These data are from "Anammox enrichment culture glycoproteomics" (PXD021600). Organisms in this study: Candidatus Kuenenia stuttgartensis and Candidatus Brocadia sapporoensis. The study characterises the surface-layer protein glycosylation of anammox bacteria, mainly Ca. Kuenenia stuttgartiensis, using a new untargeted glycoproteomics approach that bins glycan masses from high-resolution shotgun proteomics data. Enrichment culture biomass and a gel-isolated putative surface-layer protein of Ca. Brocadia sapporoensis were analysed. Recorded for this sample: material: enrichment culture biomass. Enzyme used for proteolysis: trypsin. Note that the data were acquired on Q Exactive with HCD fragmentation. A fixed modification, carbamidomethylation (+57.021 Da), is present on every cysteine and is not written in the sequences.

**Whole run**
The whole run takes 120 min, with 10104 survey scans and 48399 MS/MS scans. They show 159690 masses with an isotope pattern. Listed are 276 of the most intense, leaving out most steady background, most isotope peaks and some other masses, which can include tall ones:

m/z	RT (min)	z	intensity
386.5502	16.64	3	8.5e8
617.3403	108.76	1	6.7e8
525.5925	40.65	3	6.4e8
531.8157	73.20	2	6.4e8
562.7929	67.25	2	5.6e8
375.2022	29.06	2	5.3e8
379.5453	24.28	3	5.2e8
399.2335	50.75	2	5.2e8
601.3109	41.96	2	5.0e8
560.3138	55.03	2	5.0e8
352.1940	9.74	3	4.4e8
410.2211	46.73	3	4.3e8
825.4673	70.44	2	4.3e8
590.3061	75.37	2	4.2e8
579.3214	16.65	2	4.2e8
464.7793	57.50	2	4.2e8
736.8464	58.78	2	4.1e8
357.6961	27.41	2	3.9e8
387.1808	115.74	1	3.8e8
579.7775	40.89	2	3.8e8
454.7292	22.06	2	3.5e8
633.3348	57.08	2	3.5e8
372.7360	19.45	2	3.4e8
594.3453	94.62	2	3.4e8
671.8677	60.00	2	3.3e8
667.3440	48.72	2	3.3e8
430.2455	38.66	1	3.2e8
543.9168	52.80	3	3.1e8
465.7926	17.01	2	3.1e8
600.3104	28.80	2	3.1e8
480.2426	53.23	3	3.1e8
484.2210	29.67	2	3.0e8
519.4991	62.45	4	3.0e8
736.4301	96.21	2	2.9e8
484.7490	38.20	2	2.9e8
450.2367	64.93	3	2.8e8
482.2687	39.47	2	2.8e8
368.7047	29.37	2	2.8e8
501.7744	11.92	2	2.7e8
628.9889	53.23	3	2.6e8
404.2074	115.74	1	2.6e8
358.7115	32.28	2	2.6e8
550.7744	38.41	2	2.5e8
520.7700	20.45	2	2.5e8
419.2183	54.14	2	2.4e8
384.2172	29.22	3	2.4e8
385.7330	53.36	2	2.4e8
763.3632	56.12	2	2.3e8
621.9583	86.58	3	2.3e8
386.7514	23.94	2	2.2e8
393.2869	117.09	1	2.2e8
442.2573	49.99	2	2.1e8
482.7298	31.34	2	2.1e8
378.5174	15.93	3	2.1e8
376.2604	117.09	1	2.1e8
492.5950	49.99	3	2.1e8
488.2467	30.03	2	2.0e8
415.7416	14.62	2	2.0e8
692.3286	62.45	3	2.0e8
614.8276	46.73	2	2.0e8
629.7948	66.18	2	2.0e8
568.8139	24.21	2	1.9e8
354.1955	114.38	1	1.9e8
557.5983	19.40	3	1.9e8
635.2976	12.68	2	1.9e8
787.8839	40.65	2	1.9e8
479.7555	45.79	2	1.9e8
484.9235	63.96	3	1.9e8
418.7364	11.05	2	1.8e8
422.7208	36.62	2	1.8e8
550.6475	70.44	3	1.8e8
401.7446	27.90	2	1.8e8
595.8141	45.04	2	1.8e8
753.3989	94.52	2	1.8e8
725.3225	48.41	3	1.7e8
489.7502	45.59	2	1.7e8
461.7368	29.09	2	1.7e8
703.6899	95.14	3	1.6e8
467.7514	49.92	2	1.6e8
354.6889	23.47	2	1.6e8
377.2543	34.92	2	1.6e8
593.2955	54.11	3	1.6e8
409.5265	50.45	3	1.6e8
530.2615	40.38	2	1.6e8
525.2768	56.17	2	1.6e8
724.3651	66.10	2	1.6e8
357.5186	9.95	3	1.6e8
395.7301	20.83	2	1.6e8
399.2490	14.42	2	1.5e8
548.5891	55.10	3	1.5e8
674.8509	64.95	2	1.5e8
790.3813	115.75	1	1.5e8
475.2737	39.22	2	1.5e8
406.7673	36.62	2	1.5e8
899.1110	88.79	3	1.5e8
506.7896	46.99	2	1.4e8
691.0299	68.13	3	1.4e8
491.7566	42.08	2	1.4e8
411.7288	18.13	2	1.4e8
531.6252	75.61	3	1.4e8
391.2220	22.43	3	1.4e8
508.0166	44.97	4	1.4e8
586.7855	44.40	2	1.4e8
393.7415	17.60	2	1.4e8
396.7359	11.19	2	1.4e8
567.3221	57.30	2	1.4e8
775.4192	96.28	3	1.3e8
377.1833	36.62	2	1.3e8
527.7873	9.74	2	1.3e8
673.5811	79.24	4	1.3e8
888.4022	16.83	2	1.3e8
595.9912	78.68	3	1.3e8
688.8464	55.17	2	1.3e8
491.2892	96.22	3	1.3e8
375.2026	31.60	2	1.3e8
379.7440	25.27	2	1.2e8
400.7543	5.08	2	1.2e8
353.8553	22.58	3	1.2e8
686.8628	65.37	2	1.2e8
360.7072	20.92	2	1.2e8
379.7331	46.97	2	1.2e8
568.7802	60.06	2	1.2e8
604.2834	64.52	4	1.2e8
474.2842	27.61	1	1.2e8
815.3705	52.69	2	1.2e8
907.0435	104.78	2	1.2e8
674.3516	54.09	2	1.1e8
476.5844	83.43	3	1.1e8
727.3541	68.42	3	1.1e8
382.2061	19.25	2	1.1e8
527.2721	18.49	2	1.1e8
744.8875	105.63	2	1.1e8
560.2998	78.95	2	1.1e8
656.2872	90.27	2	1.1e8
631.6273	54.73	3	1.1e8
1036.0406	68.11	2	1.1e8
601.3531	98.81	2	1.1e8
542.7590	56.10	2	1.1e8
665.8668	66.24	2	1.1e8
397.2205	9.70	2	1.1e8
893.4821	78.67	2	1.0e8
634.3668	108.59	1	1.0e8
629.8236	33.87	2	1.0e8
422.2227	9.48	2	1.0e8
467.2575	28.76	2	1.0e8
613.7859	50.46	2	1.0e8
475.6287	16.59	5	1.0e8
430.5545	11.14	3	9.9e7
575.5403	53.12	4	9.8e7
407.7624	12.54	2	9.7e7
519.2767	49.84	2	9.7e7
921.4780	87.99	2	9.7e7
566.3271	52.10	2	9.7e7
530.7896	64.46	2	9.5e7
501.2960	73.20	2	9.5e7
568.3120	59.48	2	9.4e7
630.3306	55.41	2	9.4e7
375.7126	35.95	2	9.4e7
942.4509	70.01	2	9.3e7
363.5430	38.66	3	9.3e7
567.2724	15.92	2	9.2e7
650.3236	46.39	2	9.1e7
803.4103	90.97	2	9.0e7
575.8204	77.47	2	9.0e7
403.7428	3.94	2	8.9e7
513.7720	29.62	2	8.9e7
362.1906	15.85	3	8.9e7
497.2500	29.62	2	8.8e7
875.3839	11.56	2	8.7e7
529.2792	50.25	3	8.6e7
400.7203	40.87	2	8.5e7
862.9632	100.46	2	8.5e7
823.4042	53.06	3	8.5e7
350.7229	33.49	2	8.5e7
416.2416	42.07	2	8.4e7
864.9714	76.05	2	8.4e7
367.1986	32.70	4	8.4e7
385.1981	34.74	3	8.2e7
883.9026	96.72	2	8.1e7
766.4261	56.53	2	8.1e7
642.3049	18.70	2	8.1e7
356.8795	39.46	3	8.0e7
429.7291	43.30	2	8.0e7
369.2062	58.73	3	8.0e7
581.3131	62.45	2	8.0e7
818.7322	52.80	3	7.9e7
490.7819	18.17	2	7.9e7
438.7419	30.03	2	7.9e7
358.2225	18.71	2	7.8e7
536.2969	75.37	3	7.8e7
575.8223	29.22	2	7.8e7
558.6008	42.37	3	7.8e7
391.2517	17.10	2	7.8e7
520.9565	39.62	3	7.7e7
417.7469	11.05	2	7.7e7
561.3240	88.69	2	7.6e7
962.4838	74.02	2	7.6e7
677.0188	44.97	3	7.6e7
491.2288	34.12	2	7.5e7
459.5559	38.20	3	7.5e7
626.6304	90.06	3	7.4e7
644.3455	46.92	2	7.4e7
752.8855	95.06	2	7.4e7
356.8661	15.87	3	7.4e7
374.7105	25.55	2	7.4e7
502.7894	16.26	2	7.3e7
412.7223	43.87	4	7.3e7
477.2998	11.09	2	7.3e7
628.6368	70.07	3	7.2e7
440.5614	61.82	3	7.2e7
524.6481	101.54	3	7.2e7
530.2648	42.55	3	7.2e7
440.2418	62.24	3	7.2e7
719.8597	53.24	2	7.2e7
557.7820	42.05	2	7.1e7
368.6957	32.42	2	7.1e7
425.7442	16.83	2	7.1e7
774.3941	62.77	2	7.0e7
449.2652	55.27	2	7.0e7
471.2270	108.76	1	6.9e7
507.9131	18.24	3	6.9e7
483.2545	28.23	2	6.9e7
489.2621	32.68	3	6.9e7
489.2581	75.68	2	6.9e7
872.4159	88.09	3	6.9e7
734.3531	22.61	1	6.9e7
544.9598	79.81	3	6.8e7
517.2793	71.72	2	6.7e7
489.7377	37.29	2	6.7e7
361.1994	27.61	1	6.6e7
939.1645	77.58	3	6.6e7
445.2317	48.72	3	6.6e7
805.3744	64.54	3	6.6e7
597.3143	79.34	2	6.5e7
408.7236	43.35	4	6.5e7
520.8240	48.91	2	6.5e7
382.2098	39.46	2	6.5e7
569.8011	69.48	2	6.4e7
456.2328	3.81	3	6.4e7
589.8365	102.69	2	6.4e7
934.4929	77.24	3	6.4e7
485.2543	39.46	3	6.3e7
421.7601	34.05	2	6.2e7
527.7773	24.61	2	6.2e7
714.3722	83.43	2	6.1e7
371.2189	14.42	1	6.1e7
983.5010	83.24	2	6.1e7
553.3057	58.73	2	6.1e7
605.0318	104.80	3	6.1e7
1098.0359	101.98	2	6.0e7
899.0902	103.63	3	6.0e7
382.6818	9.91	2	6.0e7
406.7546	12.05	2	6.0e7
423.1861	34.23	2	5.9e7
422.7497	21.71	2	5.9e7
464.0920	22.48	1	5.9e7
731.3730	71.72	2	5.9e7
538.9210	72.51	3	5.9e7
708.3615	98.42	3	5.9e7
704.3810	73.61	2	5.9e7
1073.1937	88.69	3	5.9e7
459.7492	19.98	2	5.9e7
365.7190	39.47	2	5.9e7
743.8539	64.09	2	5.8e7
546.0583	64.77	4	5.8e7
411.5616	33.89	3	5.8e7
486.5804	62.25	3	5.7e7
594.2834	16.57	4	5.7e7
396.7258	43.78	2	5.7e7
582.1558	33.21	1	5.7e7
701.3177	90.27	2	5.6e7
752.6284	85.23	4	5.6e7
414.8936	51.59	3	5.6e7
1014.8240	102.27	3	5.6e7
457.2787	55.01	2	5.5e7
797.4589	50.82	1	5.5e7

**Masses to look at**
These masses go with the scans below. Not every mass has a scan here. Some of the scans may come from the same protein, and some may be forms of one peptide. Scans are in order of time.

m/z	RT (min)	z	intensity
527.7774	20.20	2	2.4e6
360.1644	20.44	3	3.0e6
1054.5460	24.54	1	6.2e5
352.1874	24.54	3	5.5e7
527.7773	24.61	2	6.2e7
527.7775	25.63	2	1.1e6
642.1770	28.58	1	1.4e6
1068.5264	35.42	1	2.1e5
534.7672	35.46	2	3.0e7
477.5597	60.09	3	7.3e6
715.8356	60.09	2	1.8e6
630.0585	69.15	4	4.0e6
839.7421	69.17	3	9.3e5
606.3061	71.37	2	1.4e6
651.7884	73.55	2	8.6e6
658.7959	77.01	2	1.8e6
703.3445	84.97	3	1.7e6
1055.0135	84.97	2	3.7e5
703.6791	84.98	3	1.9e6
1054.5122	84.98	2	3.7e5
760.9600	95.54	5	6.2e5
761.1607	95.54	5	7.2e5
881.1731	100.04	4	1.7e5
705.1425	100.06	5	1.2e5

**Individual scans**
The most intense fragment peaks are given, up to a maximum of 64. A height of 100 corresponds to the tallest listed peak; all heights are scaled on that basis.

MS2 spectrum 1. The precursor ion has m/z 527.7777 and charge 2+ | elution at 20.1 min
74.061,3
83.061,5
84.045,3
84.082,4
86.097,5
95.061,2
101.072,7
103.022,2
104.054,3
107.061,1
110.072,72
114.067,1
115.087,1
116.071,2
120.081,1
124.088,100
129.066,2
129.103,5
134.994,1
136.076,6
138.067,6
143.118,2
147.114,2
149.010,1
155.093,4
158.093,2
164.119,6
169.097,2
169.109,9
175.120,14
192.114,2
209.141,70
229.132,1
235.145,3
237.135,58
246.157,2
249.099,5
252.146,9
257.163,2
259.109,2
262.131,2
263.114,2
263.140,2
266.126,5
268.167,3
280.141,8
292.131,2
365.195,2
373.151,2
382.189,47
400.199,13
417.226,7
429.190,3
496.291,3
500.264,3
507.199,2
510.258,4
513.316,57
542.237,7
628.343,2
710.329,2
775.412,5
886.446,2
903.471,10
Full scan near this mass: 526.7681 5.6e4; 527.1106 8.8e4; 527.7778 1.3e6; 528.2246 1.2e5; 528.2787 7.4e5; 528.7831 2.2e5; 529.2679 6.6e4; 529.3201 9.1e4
Fragment annotation: no assignments
ID: unidentified

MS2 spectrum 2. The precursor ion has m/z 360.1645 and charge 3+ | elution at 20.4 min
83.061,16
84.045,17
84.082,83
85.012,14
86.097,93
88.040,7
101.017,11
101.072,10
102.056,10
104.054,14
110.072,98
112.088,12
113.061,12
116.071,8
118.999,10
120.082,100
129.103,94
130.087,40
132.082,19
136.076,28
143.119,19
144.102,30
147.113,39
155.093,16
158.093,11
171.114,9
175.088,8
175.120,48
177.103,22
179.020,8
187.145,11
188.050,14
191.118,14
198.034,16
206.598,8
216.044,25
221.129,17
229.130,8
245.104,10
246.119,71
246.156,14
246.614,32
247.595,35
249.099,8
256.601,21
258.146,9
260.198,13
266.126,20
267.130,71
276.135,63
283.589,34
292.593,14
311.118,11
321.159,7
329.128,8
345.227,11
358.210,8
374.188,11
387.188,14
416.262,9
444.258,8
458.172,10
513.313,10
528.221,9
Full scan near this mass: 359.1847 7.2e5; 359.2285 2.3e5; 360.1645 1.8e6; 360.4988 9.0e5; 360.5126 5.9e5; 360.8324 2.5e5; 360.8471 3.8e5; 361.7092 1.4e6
Fragment annotation: 175.12 y1 +R, 246.16 y2 +A, 345.23 y3 +V, 416.26 y4 +A, 513.31 y5 +P, 266.13 b2 +HQ, 283.59 b4++ +FD(ca), 158.09 y1-NH3, 229.13 y2-NH3, 249.10 b2-NH3, 84.05 immonium Q-NH3, 101.07 immonium Q, 110.07 immonium H, 112.09 immonium R-NH3, 120.08 immonium F
ID: HQFDPAVAR and a calcium ion in place of two protons (+37.947 Da), position not fixed by the fragments
Probability correct: 0.75

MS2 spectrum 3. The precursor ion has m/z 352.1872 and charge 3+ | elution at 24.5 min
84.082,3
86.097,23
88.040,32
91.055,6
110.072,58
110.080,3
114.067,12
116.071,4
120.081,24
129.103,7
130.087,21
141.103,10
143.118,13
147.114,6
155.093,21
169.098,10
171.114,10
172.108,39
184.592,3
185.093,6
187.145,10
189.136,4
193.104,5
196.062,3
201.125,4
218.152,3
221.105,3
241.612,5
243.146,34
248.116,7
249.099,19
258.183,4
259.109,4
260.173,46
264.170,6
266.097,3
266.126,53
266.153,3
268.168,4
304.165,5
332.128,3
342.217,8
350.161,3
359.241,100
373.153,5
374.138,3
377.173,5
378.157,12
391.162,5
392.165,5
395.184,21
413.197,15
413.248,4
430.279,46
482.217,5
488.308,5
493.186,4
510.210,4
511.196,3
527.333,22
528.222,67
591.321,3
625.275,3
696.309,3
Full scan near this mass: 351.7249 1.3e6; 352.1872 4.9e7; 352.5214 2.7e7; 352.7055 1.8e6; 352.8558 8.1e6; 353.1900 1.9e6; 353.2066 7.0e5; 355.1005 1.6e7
Fragment annotation: 189.14 y1 +R(me), 260.17 y2 +A, 359.24 y3 +V, 430.28 y4 +A, 527.33 y5 +P, 264.17 y5++, 266.13 b2 +HQ, 413.20 b3 +F, 528.22 b4 +D, 625.28 b5 +P, 696.31 b6 +A, 172.11 y1-NH3, 243.15 y2-NH3, 342.22 y3-NH3, 413.25 y4-NH3, 248.12 b2-H2O, 249.10 b2-NH3, 395.18 b3-H2O, 510.21 b4-H2O, 511.20 b4-NH3, 141.10 internal-PA-CO, 143.12 internal-AV-CO, 169.10 internal-PA, 171.11 internal-AV, 268.17 internal-PAV, 391.16 internal-QFD, 88.04 immonium D, 110.07 immonium H, 120.08 immonium F
ID: HQFDPAVAR(me)
Probability correct: 0.90

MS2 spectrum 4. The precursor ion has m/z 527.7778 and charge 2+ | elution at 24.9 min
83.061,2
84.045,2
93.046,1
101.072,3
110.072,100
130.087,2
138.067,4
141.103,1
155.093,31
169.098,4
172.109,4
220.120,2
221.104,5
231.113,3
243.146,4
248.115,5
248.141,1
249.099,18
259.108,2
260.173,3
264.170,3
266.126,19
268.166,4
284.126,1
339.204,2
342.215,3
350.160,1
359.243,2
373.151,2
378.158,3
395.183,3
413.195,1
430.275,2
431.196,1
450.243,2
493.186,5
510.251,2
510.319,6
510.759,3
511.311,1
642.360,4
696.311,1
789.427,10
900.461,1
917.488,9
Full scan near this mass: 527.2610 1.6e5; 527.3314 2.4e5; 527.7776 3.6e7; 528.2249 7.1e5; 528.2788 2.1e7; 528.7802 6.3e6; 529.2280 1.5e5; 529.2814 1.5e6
The same neutral mass as scan 3, in a different charge state and at about the same time. The peaks in common include scan 3's b2, b3, b6, y2, y3, y4 and y5++.
Fragment annotation: 260.17 y2 +AR(me), 359.24 y3 +V, 430.28 y4 +A, 264.17 y5++ +P, 642.36 y6 +D, 789.43 y7 +F, 917.49 y8 +Q, 266.13 b2 +HQ, 413.20 b3 +F, 696.31 b6 +DPA, 172.11 y1-NH3, 243.15 y2-NH3, 342.22 y3-NH3, 900.46 y8-NH3, 450.24 y8-H2O++, 248.12 b2-H2O, 249.10 b2-NH3, 395.18 b3-H2O, 141.10 internal-PA-CO, 169.10 internal-PA, 268.17 internal-PAV, 284.13 internal-DPA, 339.20 internal-PAVA, 431.20 internal-FDPA, 84.05 immonium Q-NH3, 101.07 immonium Q, 110.07 immonium H
ID: HQFDPAVAR(me)
Probability correct: 0.90

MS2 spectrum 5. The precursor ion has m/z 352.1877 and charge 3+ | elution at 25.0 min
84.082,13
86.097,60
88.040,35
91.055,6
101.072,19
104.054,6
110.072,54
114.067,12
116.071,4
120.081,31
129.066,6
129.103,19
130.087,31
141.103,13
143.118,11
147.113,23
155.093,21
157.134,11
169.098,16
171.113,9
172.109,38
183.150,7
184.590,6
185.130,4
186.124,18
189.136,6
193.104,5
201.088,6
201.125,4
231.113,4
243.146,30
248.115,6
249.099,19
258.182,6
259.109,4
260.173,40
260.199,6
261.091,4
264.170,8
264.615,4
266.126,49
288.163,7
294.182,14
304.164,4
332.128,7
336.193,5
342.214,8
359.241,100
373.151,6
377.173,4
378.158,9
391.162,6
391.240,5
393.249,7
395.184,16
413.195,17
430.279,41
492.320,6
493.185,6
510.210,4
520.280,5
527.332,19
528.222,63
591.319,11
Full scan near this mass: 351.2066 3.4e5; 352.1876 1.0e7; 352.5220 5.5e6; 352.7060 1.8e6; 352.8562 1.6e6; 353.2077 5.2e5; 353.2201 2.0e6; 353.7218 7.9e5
The same neutral mass as scan 4, in a different charge state and at about the same time. Recurring here: scan 4's b2, b3, y2, y3, y4 and y5++.
Fragment annotation: 189.14 y1 +R(me), 260.17 y2 +A, 359.24 y3 +V, 430.28 y4 +A, 527.33 y5 +P, 264.17 y5++, 266.13 b2 +HQ, 413.20 b3 +F, 528.22 b4 +D, 264.62 b4++, 172.11 y1-NH3, 243.15 y2-NH3, 342.21 y3-NH3, 248.12 b2-H2O, 249.10 b2-NH3, 395.18 b3-H2O, 510.21 b4-H2O, 141.10 internal-PA-CO, 143.12 internal-AV-CO, 169.10 internal-PA, 171.11 internal-AV, 391.16 internal-QFD, 88.04 immonium D, 101.07 immonium Q, 110.07 immonium H, 120.08 immonium F
ID: HQFDPAVAR(me)
Probability correct: 0.90

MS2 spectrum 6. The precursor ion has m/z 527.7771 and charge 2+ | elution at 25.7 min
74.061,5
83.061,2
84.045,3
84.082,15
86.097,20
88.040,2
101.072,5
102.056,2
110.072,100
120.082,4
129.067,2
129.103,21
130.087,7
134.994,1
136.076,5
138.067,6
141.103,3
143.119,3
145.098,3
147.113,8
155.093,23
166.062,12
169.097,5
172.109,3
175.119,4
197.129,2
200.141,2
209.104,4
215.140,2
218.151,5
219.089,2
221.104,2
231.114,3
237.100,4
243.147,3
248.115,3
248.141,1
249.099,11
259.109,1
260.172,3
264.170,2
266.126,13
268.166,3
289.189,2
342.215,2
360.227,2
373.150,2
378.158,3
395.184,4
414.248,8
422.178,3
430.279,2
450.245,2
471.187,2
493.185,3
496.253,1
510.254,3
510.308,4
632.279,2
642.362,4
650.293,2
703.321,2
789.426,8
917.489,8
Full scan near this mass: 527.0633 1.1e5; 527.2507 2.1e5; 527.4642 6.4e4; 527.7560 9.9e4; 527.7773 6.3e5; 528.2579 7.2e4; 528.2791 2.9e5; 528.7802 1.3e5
The same neutral mass as scan 3, at another charge. Recurring here: scan 3's b2, y2, y4 and y5++.
Fragment annotation: 260.17 y2 +AR(me), 430.28 y4 +AV, 264.17 y5++ +P, 642.36 y6 +D, 789.43 y7 +F, 917.49 y8 +Q, 266.13 b2 +HQ, 172.11 y1-NH3, 243.15 y2-NH3, 342.22 y3-NH3, 510.31 y5-NH3, 450.25 y8-H2O++, 248.12 b2-H2O, 249.10 b2-NH3, 395.18 b3-H2O, 141.10 internal-PA-CO, 169.10 internal-PA, 268.17 internal-PAV, 84.05 immonium Q-NH3, 88.04 immonium D, 101.07 immonium Q, 110.07 immonium H, 120.08 immonium F
ID: HQFDPAVAR(me)
Probability correct: 0.80

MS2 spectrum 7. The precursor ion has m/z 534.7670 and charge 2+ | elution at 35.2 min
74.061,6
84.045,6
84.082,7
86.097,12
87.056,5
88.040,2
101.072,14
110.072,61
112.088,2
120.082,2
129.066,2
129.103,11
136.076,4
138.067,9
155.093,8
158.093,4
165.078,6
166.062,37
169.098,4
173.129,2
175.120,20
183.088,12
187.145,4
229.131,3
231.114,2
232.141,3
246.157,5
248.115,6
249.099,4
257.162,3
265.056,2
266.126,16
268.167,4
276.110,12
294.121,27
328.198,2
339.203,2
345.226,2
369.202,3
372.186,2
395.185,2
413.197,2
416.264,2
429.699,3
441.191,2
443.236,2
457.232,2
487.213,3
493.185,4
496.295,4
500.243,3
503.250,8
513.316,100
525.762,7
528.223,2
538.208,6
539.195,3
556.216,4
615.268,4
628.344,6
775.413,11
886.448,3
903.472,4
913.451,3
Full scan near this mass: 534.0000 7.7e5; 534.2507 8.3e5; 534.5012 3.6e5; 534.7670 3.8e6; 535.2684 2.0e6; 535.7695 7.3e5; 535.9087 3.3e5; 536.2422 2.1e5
Fragment annotation: 175.12 y1 +R, 246.16 y2 +A, 345.23 y3 +V, 416.26 y4 +A, 513.32 y5 +P, 257.16 y5++, 628.34 y6 +D, 775.41 y7 +F, 903.47 y8 +Q, 166.06 b1 +(fo)-H, 294.12 b2 +Q, 441.19 b3 +F, 556.22 b4 +D, 158.09 y1-NH3, 229.13 y2-NH3, 328.20 y3-NH3, 496.30 y5-NH3, 886.45 y8-NH3, 443.24 y8-H2O++, 276.11 b2-H2O, 538.21 b4-H2O, 539.20 b4-NH3, 138.07 a1, 266.13 a2, 413.20 a3, 528.22 a4, 525.76 p-H2O++, 169.10 internal-PA, 268.17 internal-PAV, 339.20 internal-PAVA, 84.05 immonium Q-NH3, 88.04 immonium D, 101.07 immonium Q, 110.07 immonium H, 112.09 immonium R-NH3, 120.08 immonium F
ID: (fo)-HQFDPAVAR
Probability correct: 0.90

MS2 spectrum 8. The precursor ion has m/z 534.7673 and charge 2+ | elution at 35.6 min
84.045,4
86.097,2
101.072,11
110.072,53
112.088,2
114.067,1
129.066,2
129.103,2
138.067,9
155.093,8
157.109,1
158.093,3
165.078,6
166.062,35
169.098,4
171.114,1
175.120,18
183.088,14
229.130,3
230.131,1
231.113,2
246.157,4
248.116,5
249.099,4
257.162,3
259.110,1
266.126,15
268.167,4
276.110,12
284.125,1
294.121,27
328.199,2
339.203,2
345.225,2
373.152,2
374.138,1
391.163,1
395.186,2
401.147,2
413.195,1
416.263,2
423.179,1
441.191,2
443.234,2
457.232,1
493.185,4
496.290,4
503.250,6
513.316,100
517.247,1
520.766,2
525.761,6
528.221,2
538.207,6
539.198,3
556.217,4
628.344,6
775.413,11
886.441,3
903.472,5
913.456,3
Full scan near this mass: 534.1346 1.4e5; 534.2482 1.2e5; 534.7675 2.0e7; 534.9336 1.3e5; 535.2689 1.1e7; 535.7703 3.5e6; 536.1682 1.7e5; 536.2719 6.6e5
Same precursor as scan 7 and at about the same time. The peaks in common include that scan's y2, y3, y4, y5, y5++, y6, y7 and y8.
Fragment annotation: 175.12 y1 +R, 246.16 y2 +A, 345.23 y3 +V, 416.26 y4 +A, 513.32 y5 +P, 257.16 y5++, 628.34 y6 +D, 775.41 y7 +F, 903.47 y8 +Q, 166.06 b1 +(fo)-H, 294.12 b2 +Q, 441.19 b3 +F, 556.22 b4 +D, 157.11 y1-H2O, 158.09 y1-NH3, 229.13 y2-NH3, 328.20 y3-NH3, 496.29 y5-NH3, 886.44 y8-NH3, 443.23 y8-H2O++, 276.11 b2-H2O, 423.18 b3-H2O, 538.21 b4-H2O, 138.07 a1, 266.13 a2, 413.20 a3, 528.22 a4, 525.76 p-H2O++, 169.10 internal-PA, 171.11 internal-AV, 268.17 internal-PAV, 284.13 internal-DPA, 339.20 internal-PAVA, 391.16 internal-QFD, 84.05 immonium Q-NH3, 101.07 immonium Q, 110.07 immonium H, 112.09 immonium R-NH3
ID: (fo)-HQFDPAVAR
Probability correct: 0.90

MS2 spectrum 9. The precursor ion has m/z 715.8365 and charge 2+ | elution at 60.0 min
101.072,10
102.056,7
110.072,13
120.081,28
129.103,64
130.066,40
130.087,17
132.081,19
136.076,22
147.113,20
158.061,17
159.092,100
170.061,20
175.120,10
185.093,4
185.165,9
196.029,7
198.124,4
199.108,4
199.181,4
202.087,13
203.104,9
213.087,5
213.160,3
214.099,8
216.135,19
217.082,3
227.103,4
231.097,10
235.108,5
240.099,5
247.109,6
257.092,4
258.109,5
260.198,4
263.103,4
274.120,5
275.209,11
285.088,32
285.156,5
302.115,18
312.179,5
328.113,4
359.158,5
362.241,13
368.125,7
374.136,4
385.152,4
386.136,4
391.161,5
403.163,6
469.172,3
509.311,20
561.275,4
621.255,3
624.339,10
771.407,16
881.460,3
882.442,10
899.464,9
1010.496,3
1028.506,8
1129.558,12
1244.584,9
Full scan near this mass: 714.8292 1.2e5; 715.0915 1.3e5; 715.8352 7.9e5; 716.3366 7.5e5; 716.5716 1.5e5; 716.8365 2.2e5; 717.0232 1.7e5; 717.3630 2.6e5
Fragment annotation: 147.11 y1 +K, 275.21 y2 +K, 362.24 y3 +S, 509.31 y4 +F, 624.34 y5 +D, 771.41 y6 +F, 899.46 y7 +Q, 1028.51 y8 +E, 1129.56 y9 +T, 1244.58 y10 +D, 302.12 b2 +WD, 403.16 b3 +T, 129.10 y1-H2O, 130.09 y1-NH3, 881.46 y7-H2O, 882.44 y7-NH3, 1010.50 y8-H2O, 385.15 b3-H2O, 274.12 a2, 198.12 internal-SK-H2O, 203.10 internal-TE-CO, 213.09 internal-TE-H2O, 216.14 internal-SK, 217.08 internal-DT, 231.10 internal-TE, 235.11 internal-FS, 240.10 internal-EQ-H2O, 258.11 internal-EQ, 263.10 internal-FD, 359.16 internal-TEQ, 391.16 internal-QFD, 101.07 immonium Q, 102.06 immonium E, 120.08 immonium F, 159.09 immonium W
ID: WDTEQFDFSKK
Probability correct: 0.99

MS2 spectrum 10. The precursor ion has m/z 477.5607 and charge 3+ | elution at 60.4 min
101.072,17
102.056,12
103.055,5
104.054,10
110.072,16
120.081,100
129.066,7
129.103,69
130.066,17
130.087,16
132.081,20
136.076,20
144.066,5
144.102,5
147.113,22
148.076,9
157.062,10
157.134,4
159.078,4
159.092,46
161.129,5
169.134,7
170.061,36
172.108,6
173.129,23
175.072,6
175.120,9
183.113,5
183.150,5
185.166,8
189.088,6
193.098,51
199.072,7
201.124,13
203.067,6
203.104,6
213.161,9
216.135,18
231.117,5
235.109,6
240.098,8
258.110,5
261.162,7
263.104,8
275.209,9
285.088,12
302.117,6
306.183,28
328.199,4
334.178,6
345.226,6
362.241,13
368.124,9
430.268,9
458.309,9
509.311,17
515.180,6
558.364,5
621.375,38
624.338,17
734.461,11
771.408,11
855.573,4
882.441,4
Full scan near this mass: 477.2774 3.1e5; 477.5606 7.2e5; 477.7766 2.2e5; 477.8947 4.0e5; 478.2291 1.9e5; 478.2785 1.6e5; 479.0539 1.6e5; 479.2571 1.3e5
Same neutral mass as scan 9, in a different charge state and at about the same time. Recurring here: scan 9's b2, y1, y2, y3, y4, y5 and y6.
Fragment annotation: 147.11 y1 +K, 275.21 y2 +K, 362.24 y3 +S, 509.31 y4 +F, 624.34 y5 +D, 771.41 y6 +F, 302.12 b2 +WD, 129.10 y1-H2O, 130.09 y1-NH3, 882.44 y7-NH3, 101.07 immonium Q, 102.06 immonium E, 120.08 immonium F, 159.09 immonium W
ID: WDTEQFDFSKK
Probability correct: 0.99

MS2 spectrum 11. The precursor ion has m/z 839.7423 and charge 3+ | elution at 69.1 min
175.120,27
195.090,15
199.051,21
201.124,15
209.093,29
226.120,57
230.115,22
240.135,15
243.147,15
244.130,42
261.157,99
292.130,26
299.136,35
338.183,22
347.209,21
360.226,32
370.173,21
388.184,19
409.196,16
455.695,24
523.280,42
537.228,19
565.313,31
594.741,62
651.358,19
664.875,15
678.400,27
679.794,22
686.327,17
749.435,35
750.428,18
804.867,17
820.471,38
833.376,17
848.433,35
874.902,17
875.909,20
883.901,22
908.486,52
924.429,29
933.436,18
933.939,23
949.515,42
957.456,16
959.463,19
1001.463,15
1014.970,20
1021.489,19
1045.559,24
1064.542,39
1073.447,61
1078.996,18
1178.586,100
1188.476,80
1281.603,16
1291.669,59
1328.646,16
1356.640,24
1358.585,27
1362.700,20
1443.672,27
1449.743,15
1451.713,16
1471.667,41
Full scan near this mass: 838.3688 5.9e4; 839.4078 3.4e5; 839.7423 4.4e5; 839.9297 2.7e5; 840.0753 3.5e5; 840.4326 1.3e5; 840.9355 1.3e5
Fragment annotation: 261.16 y2 +NK, 360.23 y3 +V, 908.49 y8, 523.28 y9++ +H, 664.88 y12++ +IGL, 409.20 b3 +DHR, 455.70 b7++, 1073.45 b8 +Y, 537.23 b8++, 1188.48 b9 +D, 594.74 b9++, 1358.59 b11 +IG, 679.79 b11++, 1471.67 b12 +L, 804.87 b13++ +H, 833.38 b14++ +G, 883.90 b15++ +T, 933.44 b16++ +V, 1014.97 b17++ +Y, 1079.00 b18++ +Q, 243.15 y2-H2O, 244.13 y2-NH3, 874.90 b15-H2O++, 924.43 b16-H2O++, 1443.67 a12, 195.09 internal-HG, 201.12 internal-TV, 292.13 internal-YQ, 933.94 b16++ M+1
ID: DHRDWEAYDIGLHGTVYQVNK selected as M+1
Probability correct: 0.99

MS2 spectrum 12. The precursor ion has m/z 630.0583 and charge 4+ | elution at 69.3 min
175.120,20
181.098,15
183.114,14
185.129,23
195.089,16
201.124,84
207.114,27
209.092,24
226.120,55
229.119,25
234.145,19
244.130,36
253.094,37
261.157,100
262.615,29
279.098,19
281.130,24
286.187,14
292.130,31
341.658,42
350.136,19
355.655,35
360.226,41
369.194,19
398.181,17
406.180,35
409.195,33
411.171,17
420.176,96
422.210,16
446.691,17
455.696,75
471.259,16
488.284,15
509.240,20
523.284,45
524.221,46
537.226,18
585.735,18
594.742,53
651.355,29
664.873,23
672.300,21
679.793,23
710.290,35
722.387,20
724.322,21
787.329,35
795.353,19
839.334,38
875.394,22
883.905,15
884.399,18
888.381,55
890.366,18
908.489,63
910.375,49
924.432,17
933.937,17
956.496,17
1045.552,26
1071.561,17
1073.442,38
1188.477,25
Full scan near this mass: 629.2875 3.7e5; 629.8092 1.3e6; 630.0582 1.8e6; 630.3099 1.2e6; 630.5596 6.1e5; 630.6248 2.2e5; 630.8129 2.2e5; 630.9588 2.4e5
Fragment annotation: 261.16 y2 +NK, 360.23 y3 +V, 488.28 y4 +Q, 651.36 y5 +Y, 908.49 y8 +GTV, 1045.55 y9 +H, 523.28 y9++, 664.87 y12++ +IGL, 722.39 y13++ +D, 253.09 b2 +DH, 409.20 b3 +R, 524.22 b4 +D, 262.62 b4++, 355.66 b5++ +W, 420.18 b6++ +E, 910.38 b7 +A, 455.70 b7++, 1073.44 b8 +Y, 537.23 b8++, 1188.48 b9 +D, 594.74 b9++, 679.79 b11++ +IG, 883.91 b15++, 244.13 y2-NH3, 471.26 y4-NH3, 411.17 b6-H2O++, 446.69 b7-H2O++, 585.74 b9-H2O++, 875.39 b15-NH3++, 924.43 b16-H2O++, 183.11 internal-TV-H2O, 195.09 internal-HG, 201.12 internal-TV, 229.12 internal-DI, 279.10 internal-YD, 292.13 internal-YQ, 350.14 internal-AYD
ID: DHRDWEAYDIGLHGTVYQVNK selected as M+1
Probability correct: 0.99

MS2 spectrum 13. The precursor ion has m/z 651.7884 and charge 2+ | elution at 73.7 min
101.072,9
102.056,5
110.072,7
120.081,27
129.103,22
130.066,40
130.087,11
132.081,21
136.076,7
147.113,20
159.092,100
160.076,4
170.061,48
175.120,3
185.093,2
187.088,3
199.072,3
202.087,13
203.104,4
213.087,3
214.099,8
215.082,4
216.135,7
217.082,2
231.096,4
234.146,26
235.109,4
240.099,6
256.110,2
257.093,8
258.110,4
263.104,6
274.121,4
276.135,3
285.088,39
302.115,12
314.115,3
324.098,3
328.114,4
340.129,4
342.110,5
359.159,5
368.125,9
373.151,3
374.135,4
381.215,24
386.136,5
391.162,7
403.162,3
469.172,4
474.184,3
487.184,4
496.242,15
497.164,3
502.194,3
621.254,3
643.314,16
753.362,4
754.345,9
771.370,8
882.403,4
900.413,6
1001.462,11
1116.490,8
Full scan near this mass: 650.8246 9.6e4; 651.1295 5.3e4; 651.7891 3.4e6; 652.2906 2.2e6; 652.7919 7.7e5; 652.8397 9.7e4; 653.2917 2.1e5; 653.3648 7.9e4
Against scan 9, the neutral mass is about 128.10 Da lighter. Recurring here: that scan's b2, b3 and y1. Moved by the same mass: scan 9's y3 to 234.15 (y2 here), y4 to 381.22 (y3 here), y5 to 496.24 (y4 here), y6 to 643.31 (y5 here), y7 to 771.37 (y6 here).
Fragment annotation: 147.11 y1 +K, 234.15 y2 +S, 381.22 y3 +F, 496.24 y4 +D, 643.31 y5 +F, 771.37 y6 +Q, 900.41 y7 +E, 1001.46 y8 +T, 1116.49 y9 +D, 302.12 b2 +WD, 403.16 b3 +T, 129.10 y1-H2O, 130.09 y1-NH3, 216.14 y2-H2O, 753.36 y6-H2O, 754.35 y6-NH3, 882.40 y7-H2O, 274.12 a2, 199.07 internal-DT-H2O, 203.10 internal-TE-CO, 213.09 internal-TE-H2O, 217.08 internal-DT, 231.10 internal-TE, 235.11 internal-FS, 240.10 internal-EQ-H2O, 258.11 internal-EQ, 263.10 internal-FD, 276.14 internal-QF, 359.16 internal-TEQ, 391.16 internal-QFD, 474.18 internal-DTEQ, 101.07 immonium Q, 102.06 immonium E, 120.08 immonium F, 159.09 immonium W
ID: WDTEQFDFSK
Probability correct: 0.99

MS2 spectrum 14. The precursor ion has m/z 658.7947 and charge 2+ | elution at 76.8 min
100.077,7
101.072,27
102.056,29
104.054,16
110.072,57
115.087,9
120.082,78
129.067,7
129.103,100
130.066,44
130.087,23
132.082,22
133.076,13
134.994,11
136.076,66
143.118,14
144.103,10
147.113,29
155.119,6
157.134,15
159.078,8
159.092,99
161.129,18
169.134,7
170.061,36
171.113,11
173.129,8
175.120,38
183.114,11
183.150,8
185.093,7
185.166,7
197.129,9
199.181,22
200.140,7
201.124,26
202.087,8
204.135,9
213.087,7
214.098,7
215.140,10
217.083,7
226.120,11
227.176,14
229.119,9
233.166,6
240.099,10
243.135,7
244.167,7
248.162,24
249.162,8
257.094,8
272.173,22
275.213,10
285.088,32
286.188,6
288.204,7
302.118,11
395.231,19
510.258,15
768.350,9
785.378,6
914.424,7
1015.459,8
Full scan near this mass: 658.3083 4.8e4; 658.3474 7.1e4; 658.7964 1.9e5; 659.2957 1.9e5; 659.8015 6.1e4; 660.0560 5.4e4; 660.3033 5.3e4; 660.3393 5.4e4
Fragment annotation: no assignments
ID: no confident match

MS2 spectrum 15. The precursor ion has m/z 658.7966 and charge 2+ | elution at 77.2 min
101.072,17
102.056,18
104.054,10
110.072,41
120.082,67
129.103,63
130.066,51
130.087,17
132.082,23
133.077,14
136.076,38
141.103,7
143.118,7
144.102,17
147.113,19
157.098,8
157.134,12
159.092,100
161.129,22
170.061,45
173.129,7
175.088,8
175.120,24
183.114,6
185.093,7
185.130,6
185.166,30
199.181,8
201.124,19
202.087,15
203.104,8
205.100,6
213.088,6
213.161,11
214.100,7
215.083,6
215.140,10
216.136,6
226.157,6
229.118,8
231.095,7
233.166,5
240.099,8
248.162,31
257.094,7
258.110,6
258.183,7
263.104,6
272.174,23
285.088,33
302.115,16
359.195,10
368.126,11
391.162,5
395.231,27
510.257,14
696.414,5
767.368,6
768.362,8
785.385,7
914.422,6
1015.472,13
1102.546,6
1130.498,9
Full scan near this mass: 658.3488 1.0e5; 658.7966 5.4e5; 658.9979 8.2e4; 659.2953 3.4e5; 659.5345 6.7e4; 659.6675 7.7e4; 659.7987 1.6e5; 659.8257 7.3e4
Fragment annotation: no assignments
ID: none found

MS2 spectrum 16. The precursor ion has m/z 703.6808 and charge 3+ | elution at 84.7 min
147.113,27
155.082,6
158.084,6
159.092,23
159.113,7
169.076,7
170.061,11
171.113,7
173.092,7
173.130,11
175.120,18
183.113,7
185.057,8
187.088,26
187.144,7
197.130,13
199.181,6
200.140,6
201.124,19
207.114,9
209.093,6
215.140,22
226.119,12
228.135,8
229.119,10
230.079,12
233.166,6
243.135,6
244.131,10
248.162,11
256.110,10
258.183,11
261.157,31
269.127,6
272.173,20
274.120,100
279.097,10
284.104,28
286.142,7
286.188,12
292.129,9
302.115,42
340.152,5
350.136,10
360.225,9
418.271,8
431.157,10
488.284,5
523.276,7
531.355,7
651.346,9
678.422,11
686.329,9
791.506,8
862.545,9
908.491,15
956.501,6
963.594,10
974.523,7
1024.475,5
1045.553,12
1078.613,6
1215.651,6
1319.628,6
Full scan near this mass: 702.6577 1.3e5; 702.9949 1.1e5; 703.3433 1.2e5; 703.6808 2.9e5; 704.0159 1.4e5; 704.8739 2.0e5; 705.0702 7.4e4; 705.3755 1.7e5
Fragment annotation: 147.11 y1 +K, 261.16 y2 +N, 360.23 y3 +V, 488.28 y4 +Q, 651.35 y5 +Y, 908.49 y8 +GTV, 1045.55 y9 +H, 523.28 y9++, 1215.65 y11 +GL, 302.12 b2 +DW, 431.16 b3 +E, 244.13 y2-NH3, 284.10 b2-H2O, 274.12 a2, 171.11 internal-IG, 173.13 internal-TV-CO, 183.11 internal-TV-H2O, 200.14 internal-QV-CO, 201.12 internal-TV, 228.14 internal-QV, 229.12 internal-DI, 279.10 internal-YD, 286.14 internal-DIG, 292.13 internal-YQ, 350.14 internal-AYD, 159.09 immonium W
ID: DWEAYDIGLHGTVYQVNK selected as M+1
Probability correct: 0.99

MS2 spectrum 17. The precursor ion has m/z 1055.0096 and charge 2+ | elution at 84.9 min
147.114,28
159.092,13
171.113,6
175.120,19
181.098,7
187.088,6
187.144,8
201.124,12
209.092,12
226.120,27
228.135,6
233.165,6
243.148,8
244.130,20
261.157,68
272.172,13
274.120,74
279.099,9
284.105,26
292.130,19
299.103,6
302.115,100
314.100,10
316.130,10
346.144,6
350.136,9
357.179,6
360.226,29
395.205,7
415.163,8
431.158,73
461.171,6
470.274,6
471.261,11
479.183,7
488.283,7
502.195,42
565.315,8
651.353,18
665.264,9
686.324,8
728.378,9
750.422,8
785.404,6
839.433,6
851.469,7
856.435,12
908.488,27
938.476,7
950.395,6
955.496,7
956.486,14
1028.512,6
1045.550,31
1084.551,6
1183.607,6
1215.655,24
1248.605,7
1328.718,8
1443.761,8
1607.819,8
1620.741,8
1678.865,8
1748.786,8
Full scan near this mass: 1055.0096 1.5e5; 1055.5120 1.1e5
Fragment annotation: 147.11 y1 +K, 261.16 y2 +N, 360.23 y3 +V, 488.28 y4 +Q, 651.35 y5 +Y, 750.42 y6 +V, 851.47 y7 +T, 908.49 y8 +G, 1045.55 y9 +H, 1215.66 y11 +GL, 1443.76 y13 +DI, 839.43 y15++ +AY, 302.12 b2 +DW, 431.16 b3 +E, 502.20 b4 +A, 665.26 b5 +Y, 950.40 b8 +DIG, 1620.74 b14, 1748.79 b15 +Q, 243.15 y2-H2O, 244.13 y2-NH3, 470.27 y4-H2O, 471.26 y4-NH3, 1028.51 y9-NH3, 284.11 b2-H2O, 274.12 a2, 171.11 internal-IG, 201.12 internal-TV, 228.14 internal-QV, 279.10 internal-YD, 292.13 internal-YQ, 316.13 internal-WE, 350.14 internal-AYD, 395.21 internal-HGTV, 479.18 internal-EAYD, 159.09 immonium W
ID: DWEAYDIGLHGTVYQVNK selected as M+1
Probability correct: 0.99

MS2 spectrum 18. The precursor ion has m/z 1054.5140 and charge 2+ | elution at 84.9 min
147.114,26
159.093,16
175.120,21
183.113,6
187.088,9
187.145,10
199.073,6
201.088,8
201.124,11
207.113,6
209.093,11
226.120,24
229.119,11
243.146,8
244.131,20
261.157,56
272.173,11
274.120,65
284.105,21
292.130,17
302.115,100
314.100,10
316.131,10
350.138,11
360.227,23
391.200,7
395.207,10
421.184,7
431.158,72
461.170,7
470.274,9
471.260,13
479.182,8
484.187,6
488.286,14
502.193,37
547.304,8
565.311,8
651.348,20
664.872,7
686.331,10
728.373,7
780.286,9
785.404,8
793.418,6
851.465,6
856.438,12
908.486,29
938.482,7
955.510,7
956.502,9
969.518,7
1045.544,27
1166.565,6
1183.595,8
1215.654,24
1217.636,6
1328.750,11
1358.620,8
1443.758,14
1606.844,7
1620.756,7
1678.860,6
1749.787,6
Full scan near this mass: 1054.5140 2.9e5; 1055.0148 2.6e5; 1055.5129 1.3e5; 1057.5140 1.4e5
Fragment annotation: 147.11 y1 +K, 261.16 y2 +N, 360.23 y3 +V, 488.29 y4 +Q, 651.35 y5 +Y, 851.47 y7 +TV, 908.49 y8 +G, 1045.54 y9 +H, 1215.65 y11 +GL, 1328.75 y12 +I, 664.87 y12++, 1443.76 y13 +D, 1606.84 y14 +Y, 302.12 b2 +DW, 431.16 b3 +E, 502.19 b4 +A, 780.29 b6 +YD, 1358.62 b12, 1620.76 b14 +VY, 243.15 y2-H2O, 244.13 y2-NH3, 470.27 y4-H2O, 471.26 y4-NH3, 284.11 b2-H2O, 484.19 b4-H2O, 274.12 a2, 183.11 internal-TV-H2O, 201.09 internal-EA, 201.12 internal-TV, 229.12 internal-DI, 292.13 internal-YQ, 316.13 internal-WE, 350.14 internal-AYD, 391.20 internal-VYQ, 395.21 internal-HGTV, 479.18 internal-EAYD, 159.09 immonium W
ID: DWEAYDIGLHGTVYQVNK
Probability correct: 0.99

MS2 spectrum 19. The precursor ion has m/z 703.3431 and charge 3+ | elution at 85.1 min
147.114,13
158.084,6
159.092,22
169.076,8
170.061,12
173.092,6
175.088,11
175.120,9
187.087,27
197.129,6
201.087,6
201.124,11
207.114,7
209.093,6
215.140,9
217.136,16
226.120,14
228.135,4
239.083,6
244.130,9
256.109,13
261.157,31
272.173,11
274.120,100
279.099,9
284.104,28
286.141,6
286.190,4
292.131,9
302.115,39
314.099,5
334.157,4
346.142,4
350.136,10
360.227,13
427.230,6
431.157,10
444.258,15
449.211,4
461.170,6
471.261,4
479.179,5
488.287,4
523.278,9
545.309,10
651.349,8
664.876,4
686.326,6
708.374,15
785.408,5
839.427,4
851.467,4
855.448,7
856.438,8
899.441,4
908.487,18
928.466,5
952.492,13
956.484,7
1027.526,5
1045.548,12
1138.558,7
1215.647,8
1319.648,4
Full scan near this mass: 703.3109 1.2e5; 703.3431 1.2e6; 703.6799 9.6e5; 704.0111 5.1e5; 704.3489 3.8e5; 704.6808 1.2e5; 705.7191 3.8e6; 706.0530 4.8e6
Same neutral mass as scan 18, at another charge and at about the same time. Shared peaks include scan 18's y3, y4, y5, y7, y8, y9, y11 and y12++.
Fragment annotation: 147.11 y1 +K, 261.16 y2 +N, 360.23 y3 +V, 488.29 y4 +Q, 651.35 y5 +Y, 851.47 y7 +TV, 908.49 y8 +G, 1045.55 y9 +H, 523.28 y9++, 1215.65 y11 +GL, 664.88 y12++ +I, 302.12 b2 +DW, 431.16 b3 +E, 244.13 y2-NH3, 471.26 y4-NH3, 284.10 b2-H2O, 274.12 a2, 173.09 internal-EA-CO, 201.09 internal-EA, 201.12 internal-TV, 228.14 internal-QV, 279.10 internal-YD, 286.14 internal-DIG, 292.13 internal-YQ, 350.14 internal-AYD, 479.18 internal-EAYD, 159.09 immonium W
ID: DWEAYDIGLHGTVYQVNK
Probability correct: 0.99

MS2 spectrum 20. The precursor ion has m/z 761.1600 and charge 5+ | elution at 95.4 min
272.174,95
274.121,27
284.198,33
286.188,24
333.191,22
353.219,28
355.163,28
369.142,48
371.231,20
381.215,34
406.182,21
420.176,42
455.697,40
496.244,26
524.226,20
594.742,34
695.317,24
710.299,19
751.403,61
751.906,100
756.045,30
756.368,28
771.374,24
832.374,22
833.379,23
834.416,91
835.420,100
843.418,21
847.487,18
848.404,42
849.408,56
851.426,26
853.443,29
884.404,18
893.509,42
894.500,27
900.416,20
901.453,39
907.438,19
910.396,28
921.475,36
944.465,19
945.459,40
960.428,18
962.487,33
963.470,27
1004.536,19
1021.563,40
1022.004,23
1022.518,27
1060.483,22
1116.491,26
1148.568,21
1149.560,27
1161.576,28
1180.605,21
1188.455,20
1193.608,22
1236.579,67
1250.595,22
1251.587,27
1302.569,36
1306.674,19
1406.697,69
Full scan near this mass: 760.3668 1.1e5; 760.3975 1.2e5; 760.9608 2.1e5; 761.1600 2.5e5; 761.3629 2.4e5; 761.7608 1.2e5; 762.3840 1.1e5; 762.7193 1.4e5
Fragment annotation: 381.22 y3 +FSK, 496.24 y4 +D, 771.37 y6 +QF, 900.42 y7 +E, 1116.49 y9 +DT, 1302.57 y10 +W, 524.23 b4, 710.30 b5 +W, 420.18 b6++ +E, 910.40 b7 +A, 455.70 b7++, 594.74 b9++ +YD, 833.38 b14++
ID: DHRDWEAYDIGLHGTVYQVNKWDTEQFDFSK selected as M+2
Probability correct: 0.80
Competing matches: DHRDWEAYDIGLHGTVYQVN(deam)KWDTEQFDFSK selected as M+1 (prob. 0.05)
The 1 Da shift has two readings: isotope or deamidation.

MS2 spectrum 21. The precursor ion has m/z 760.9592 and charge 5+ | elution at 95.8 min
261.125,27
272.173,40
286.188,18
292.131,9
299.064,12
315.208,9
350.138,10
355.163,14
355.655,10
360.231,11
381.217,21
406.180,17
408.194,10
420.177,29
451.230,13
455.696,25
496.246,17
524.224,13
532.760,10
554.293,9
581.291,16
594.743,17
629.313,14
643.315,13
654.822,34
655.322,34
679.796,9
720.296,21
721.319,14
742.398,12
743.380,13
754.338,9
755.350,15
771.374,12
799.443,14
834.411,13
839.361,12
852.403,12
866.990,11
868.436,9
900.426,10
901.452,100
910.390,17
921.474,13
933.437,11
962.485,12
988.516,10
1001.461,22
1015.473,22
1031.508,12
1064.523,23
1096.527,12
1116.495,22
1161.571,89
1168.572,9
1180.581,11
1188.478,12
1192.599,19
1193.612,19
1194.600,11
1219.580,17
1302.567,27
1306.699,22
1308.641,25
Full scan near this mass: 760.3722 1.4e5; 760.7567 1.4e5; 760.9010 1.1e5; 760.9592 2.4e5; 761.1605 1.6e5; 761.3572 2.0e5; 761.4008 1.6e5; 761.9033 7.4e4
Fragment annotation: 381.22 y3 +FSK, 496.25 y4 +D, 643.32 y5 +F, 771.37 y6 +Q, 900.43 y7 +E, 1001.46 y8 +T, 1116.50 y9 +D, 1302.57 y10 +W, 1096.53 y18++, 524.22 b4, 355.66 b5++ +W, 839.36 b6 +E, 420.18 b6++, 910.39 b7 +A, 455.70 b7++, 1188.48 b9 +YD, 594.74 b9++, 679.80 b11++ +IG, 933.44 b16++, 754.34 y6-NH3, 350.14 internal-AYD
ID: DHRDWEAYDIGLHGTVYQVNKWDTEQFDFSK selected as M+1
Probability correct: 0.98

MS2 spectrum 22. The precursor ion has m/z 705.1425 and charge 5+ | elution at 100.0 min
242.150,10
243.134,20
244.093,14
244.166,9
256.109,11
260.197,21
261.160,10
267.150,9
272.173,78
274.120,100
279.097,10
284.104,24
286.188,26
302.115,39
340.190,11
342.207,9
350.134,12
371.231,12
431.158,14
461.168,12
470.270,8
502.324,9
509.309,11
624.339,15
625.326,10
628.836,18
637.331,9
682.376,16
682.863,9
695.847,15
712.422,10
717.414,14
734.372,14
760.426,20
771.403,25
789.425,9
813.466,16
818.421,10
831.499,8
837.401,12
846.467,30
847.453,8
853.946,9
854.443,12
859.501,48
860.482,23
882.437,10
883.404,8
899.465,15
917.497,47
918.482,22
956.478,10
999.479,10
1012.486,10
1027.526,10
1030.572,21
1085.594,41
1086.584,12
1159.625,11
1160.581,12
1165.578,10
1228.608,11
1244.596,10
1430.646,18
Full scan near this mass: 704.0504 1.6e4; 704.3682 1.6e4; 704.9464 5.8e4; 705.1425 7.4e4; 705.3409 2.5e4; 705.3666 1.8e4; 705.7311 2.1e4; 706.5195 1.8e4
Fragment annotation: 509.31 y4, 624.34 y5 +D, 771.40 y6 +F, 899.47 y7 +Q, 1244.60 y10 +DTE, 1430.65 y11 +W, 1160.58 y19++, 302.12 b2 +DW, 431.16 b3 +E, 882.44 y7-NH3, 284.10 b2-H2O, 274.12 a2, 350.13 internal-AYD
ID: DWEAYDIGLHGTVYQVNKWDTEQFDFSKK selected as M+2
Probability correct: 0.85

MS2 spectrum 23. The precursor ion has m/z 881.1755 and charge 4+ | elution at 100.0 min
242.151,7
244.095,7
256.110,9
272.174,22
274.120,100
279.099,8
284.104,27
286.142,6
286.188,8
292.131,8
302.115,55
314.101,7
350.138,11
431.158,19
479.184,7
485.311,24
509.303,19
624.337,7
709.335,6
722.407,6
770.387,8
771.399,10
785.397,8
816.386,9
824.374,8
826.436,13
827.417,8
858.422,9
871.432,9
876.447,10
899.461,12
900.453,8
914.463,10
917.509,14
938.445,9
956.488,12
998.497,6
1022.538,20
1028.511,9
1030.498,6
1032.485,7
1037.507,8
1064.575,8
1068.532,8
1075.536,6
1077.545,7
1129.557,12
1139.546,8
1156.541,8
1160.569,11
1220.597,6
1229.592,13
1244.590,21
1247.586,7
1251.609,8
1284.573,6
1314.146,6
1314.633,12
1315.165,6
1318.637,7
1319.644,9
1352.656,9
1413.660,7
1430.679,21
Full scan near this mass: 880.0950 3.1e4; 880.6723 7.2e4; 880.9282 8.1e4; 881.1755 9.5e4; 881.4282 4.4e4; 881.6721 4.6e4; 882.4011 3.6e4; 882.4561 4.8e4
Fragment annotation: 509.30 y4, 624.34 y5 +D, 771.40 y6 +F, 899.46 y7 +Q, 1028.51 y8 +E, 1129.56 y9 +T, 1244.59 y10 +D, 1430.68 y11 +W, 1160.57 y19++, 1314.15 y22++ +GLH, 876.45 y22+++, 1030.50 y26+++, 302.12 b2 +DW, 431.16 b3 +E, 1220.60 y20-NH3++, 284.10 b2-H2O, 274.12 a2, 279.10 internal-YD, 286.14 internal-DIG, 292.13 internal-YQ, 350.14 internal-AYD
ID: DWEAYDIGLHGTVYQVNKWDTEQFDFSKK selected as M+2
Probability correct: 0.80
Competing matches: DWEAYDIGLHGTVYQVN(deam)KWDTEQFDFSKK selected as M+1 (prob. 0.05)
The 1 Da shift has two readings: isotope or deamidation.

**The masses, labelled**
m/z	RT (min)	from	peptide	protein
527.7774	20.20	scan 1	no label	-
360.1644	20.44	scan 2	HQFDPAVAR and a calcium ion in place of two protons (+37.947 Da), position not fixed by the fragments (uncertain)	kustc0694, if the peptide is right
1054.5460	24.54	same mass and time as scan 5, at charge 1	HQFDPAVAR(me)	kustc0694
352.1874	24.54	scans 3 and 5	HQFDPAVAR(me)	kustc0694
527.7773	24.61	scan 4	HQFDPAVAR(me)	kustc0694
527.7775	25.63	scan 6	HQFDPAVAR(me) (uncertain)	kustc0694, if the peptide is right
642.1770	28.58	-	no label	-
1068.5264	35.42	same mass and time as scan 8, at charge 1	(fo)-HQFDPAVAR	kustc0694
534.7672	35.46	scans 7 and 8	(fo)-HQFDPAVAR	kustc0694
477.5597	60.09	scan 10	WDTEQFDFSKK	kustc0694
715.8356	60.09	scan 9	WDTEQFDFSKK	kustc0694
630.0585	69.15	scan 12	DHRDWEAYDIGLHGTVYQVNK selected as M+1	kustc0694
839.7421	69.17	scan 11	DHRDWEAYDIGLHGTVYQVNK selected as M+1	kustc0694
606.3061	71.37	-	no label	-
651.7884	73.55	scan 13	WDTEQFDFSK	kustc0694
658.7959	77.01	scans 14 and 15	no label	-
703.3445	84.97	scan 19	DWEAYDIGLHGTVYQVNK	kustc0694
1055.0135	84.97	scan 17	DWEAYDIGLHGTVYQVNK selected as M+1	kustc0694
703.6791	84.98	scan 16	DWEAYDIGLHGTVYQVNK selected as M+1	kustc0694
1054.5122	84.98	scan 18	DWEAYDIGLHGTVYQVNK	kustc0694
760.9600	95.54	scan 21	DHRDWEAYDIGLHGTVYQVNKWDTEQFDFSK selected as M+1	kustc0694
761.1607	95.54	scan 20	DHRDWEAYDIGLHGTVYQVNKWDTEQFDFSK selected as M+2 (uncertain)	kustc0694
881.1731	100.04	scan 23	DWEAYDIGLHGTVYQVNKWDTEQFDFSKK selected as M+2 (uncertain)	kustc0694
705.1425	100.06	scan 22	DWEAYDIGLHGTVYQVNKWDTEQFDFSKK selected as M+2	kustc0694

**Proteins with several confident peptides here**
- Scans 3, 4, 5, 7, 8, 9, 10, 11, 12, 13, 16, 17, 18, 19, 20, 21, 22 and 23: 7 peptides of Hydrazine dehydrogenase (kustc0694, Q1PW30, Kuenenia stuttgartiensis). These scans cover residues 234-242 and 255-286 of its 582 residues. Scans 2 and 6 may belong here too.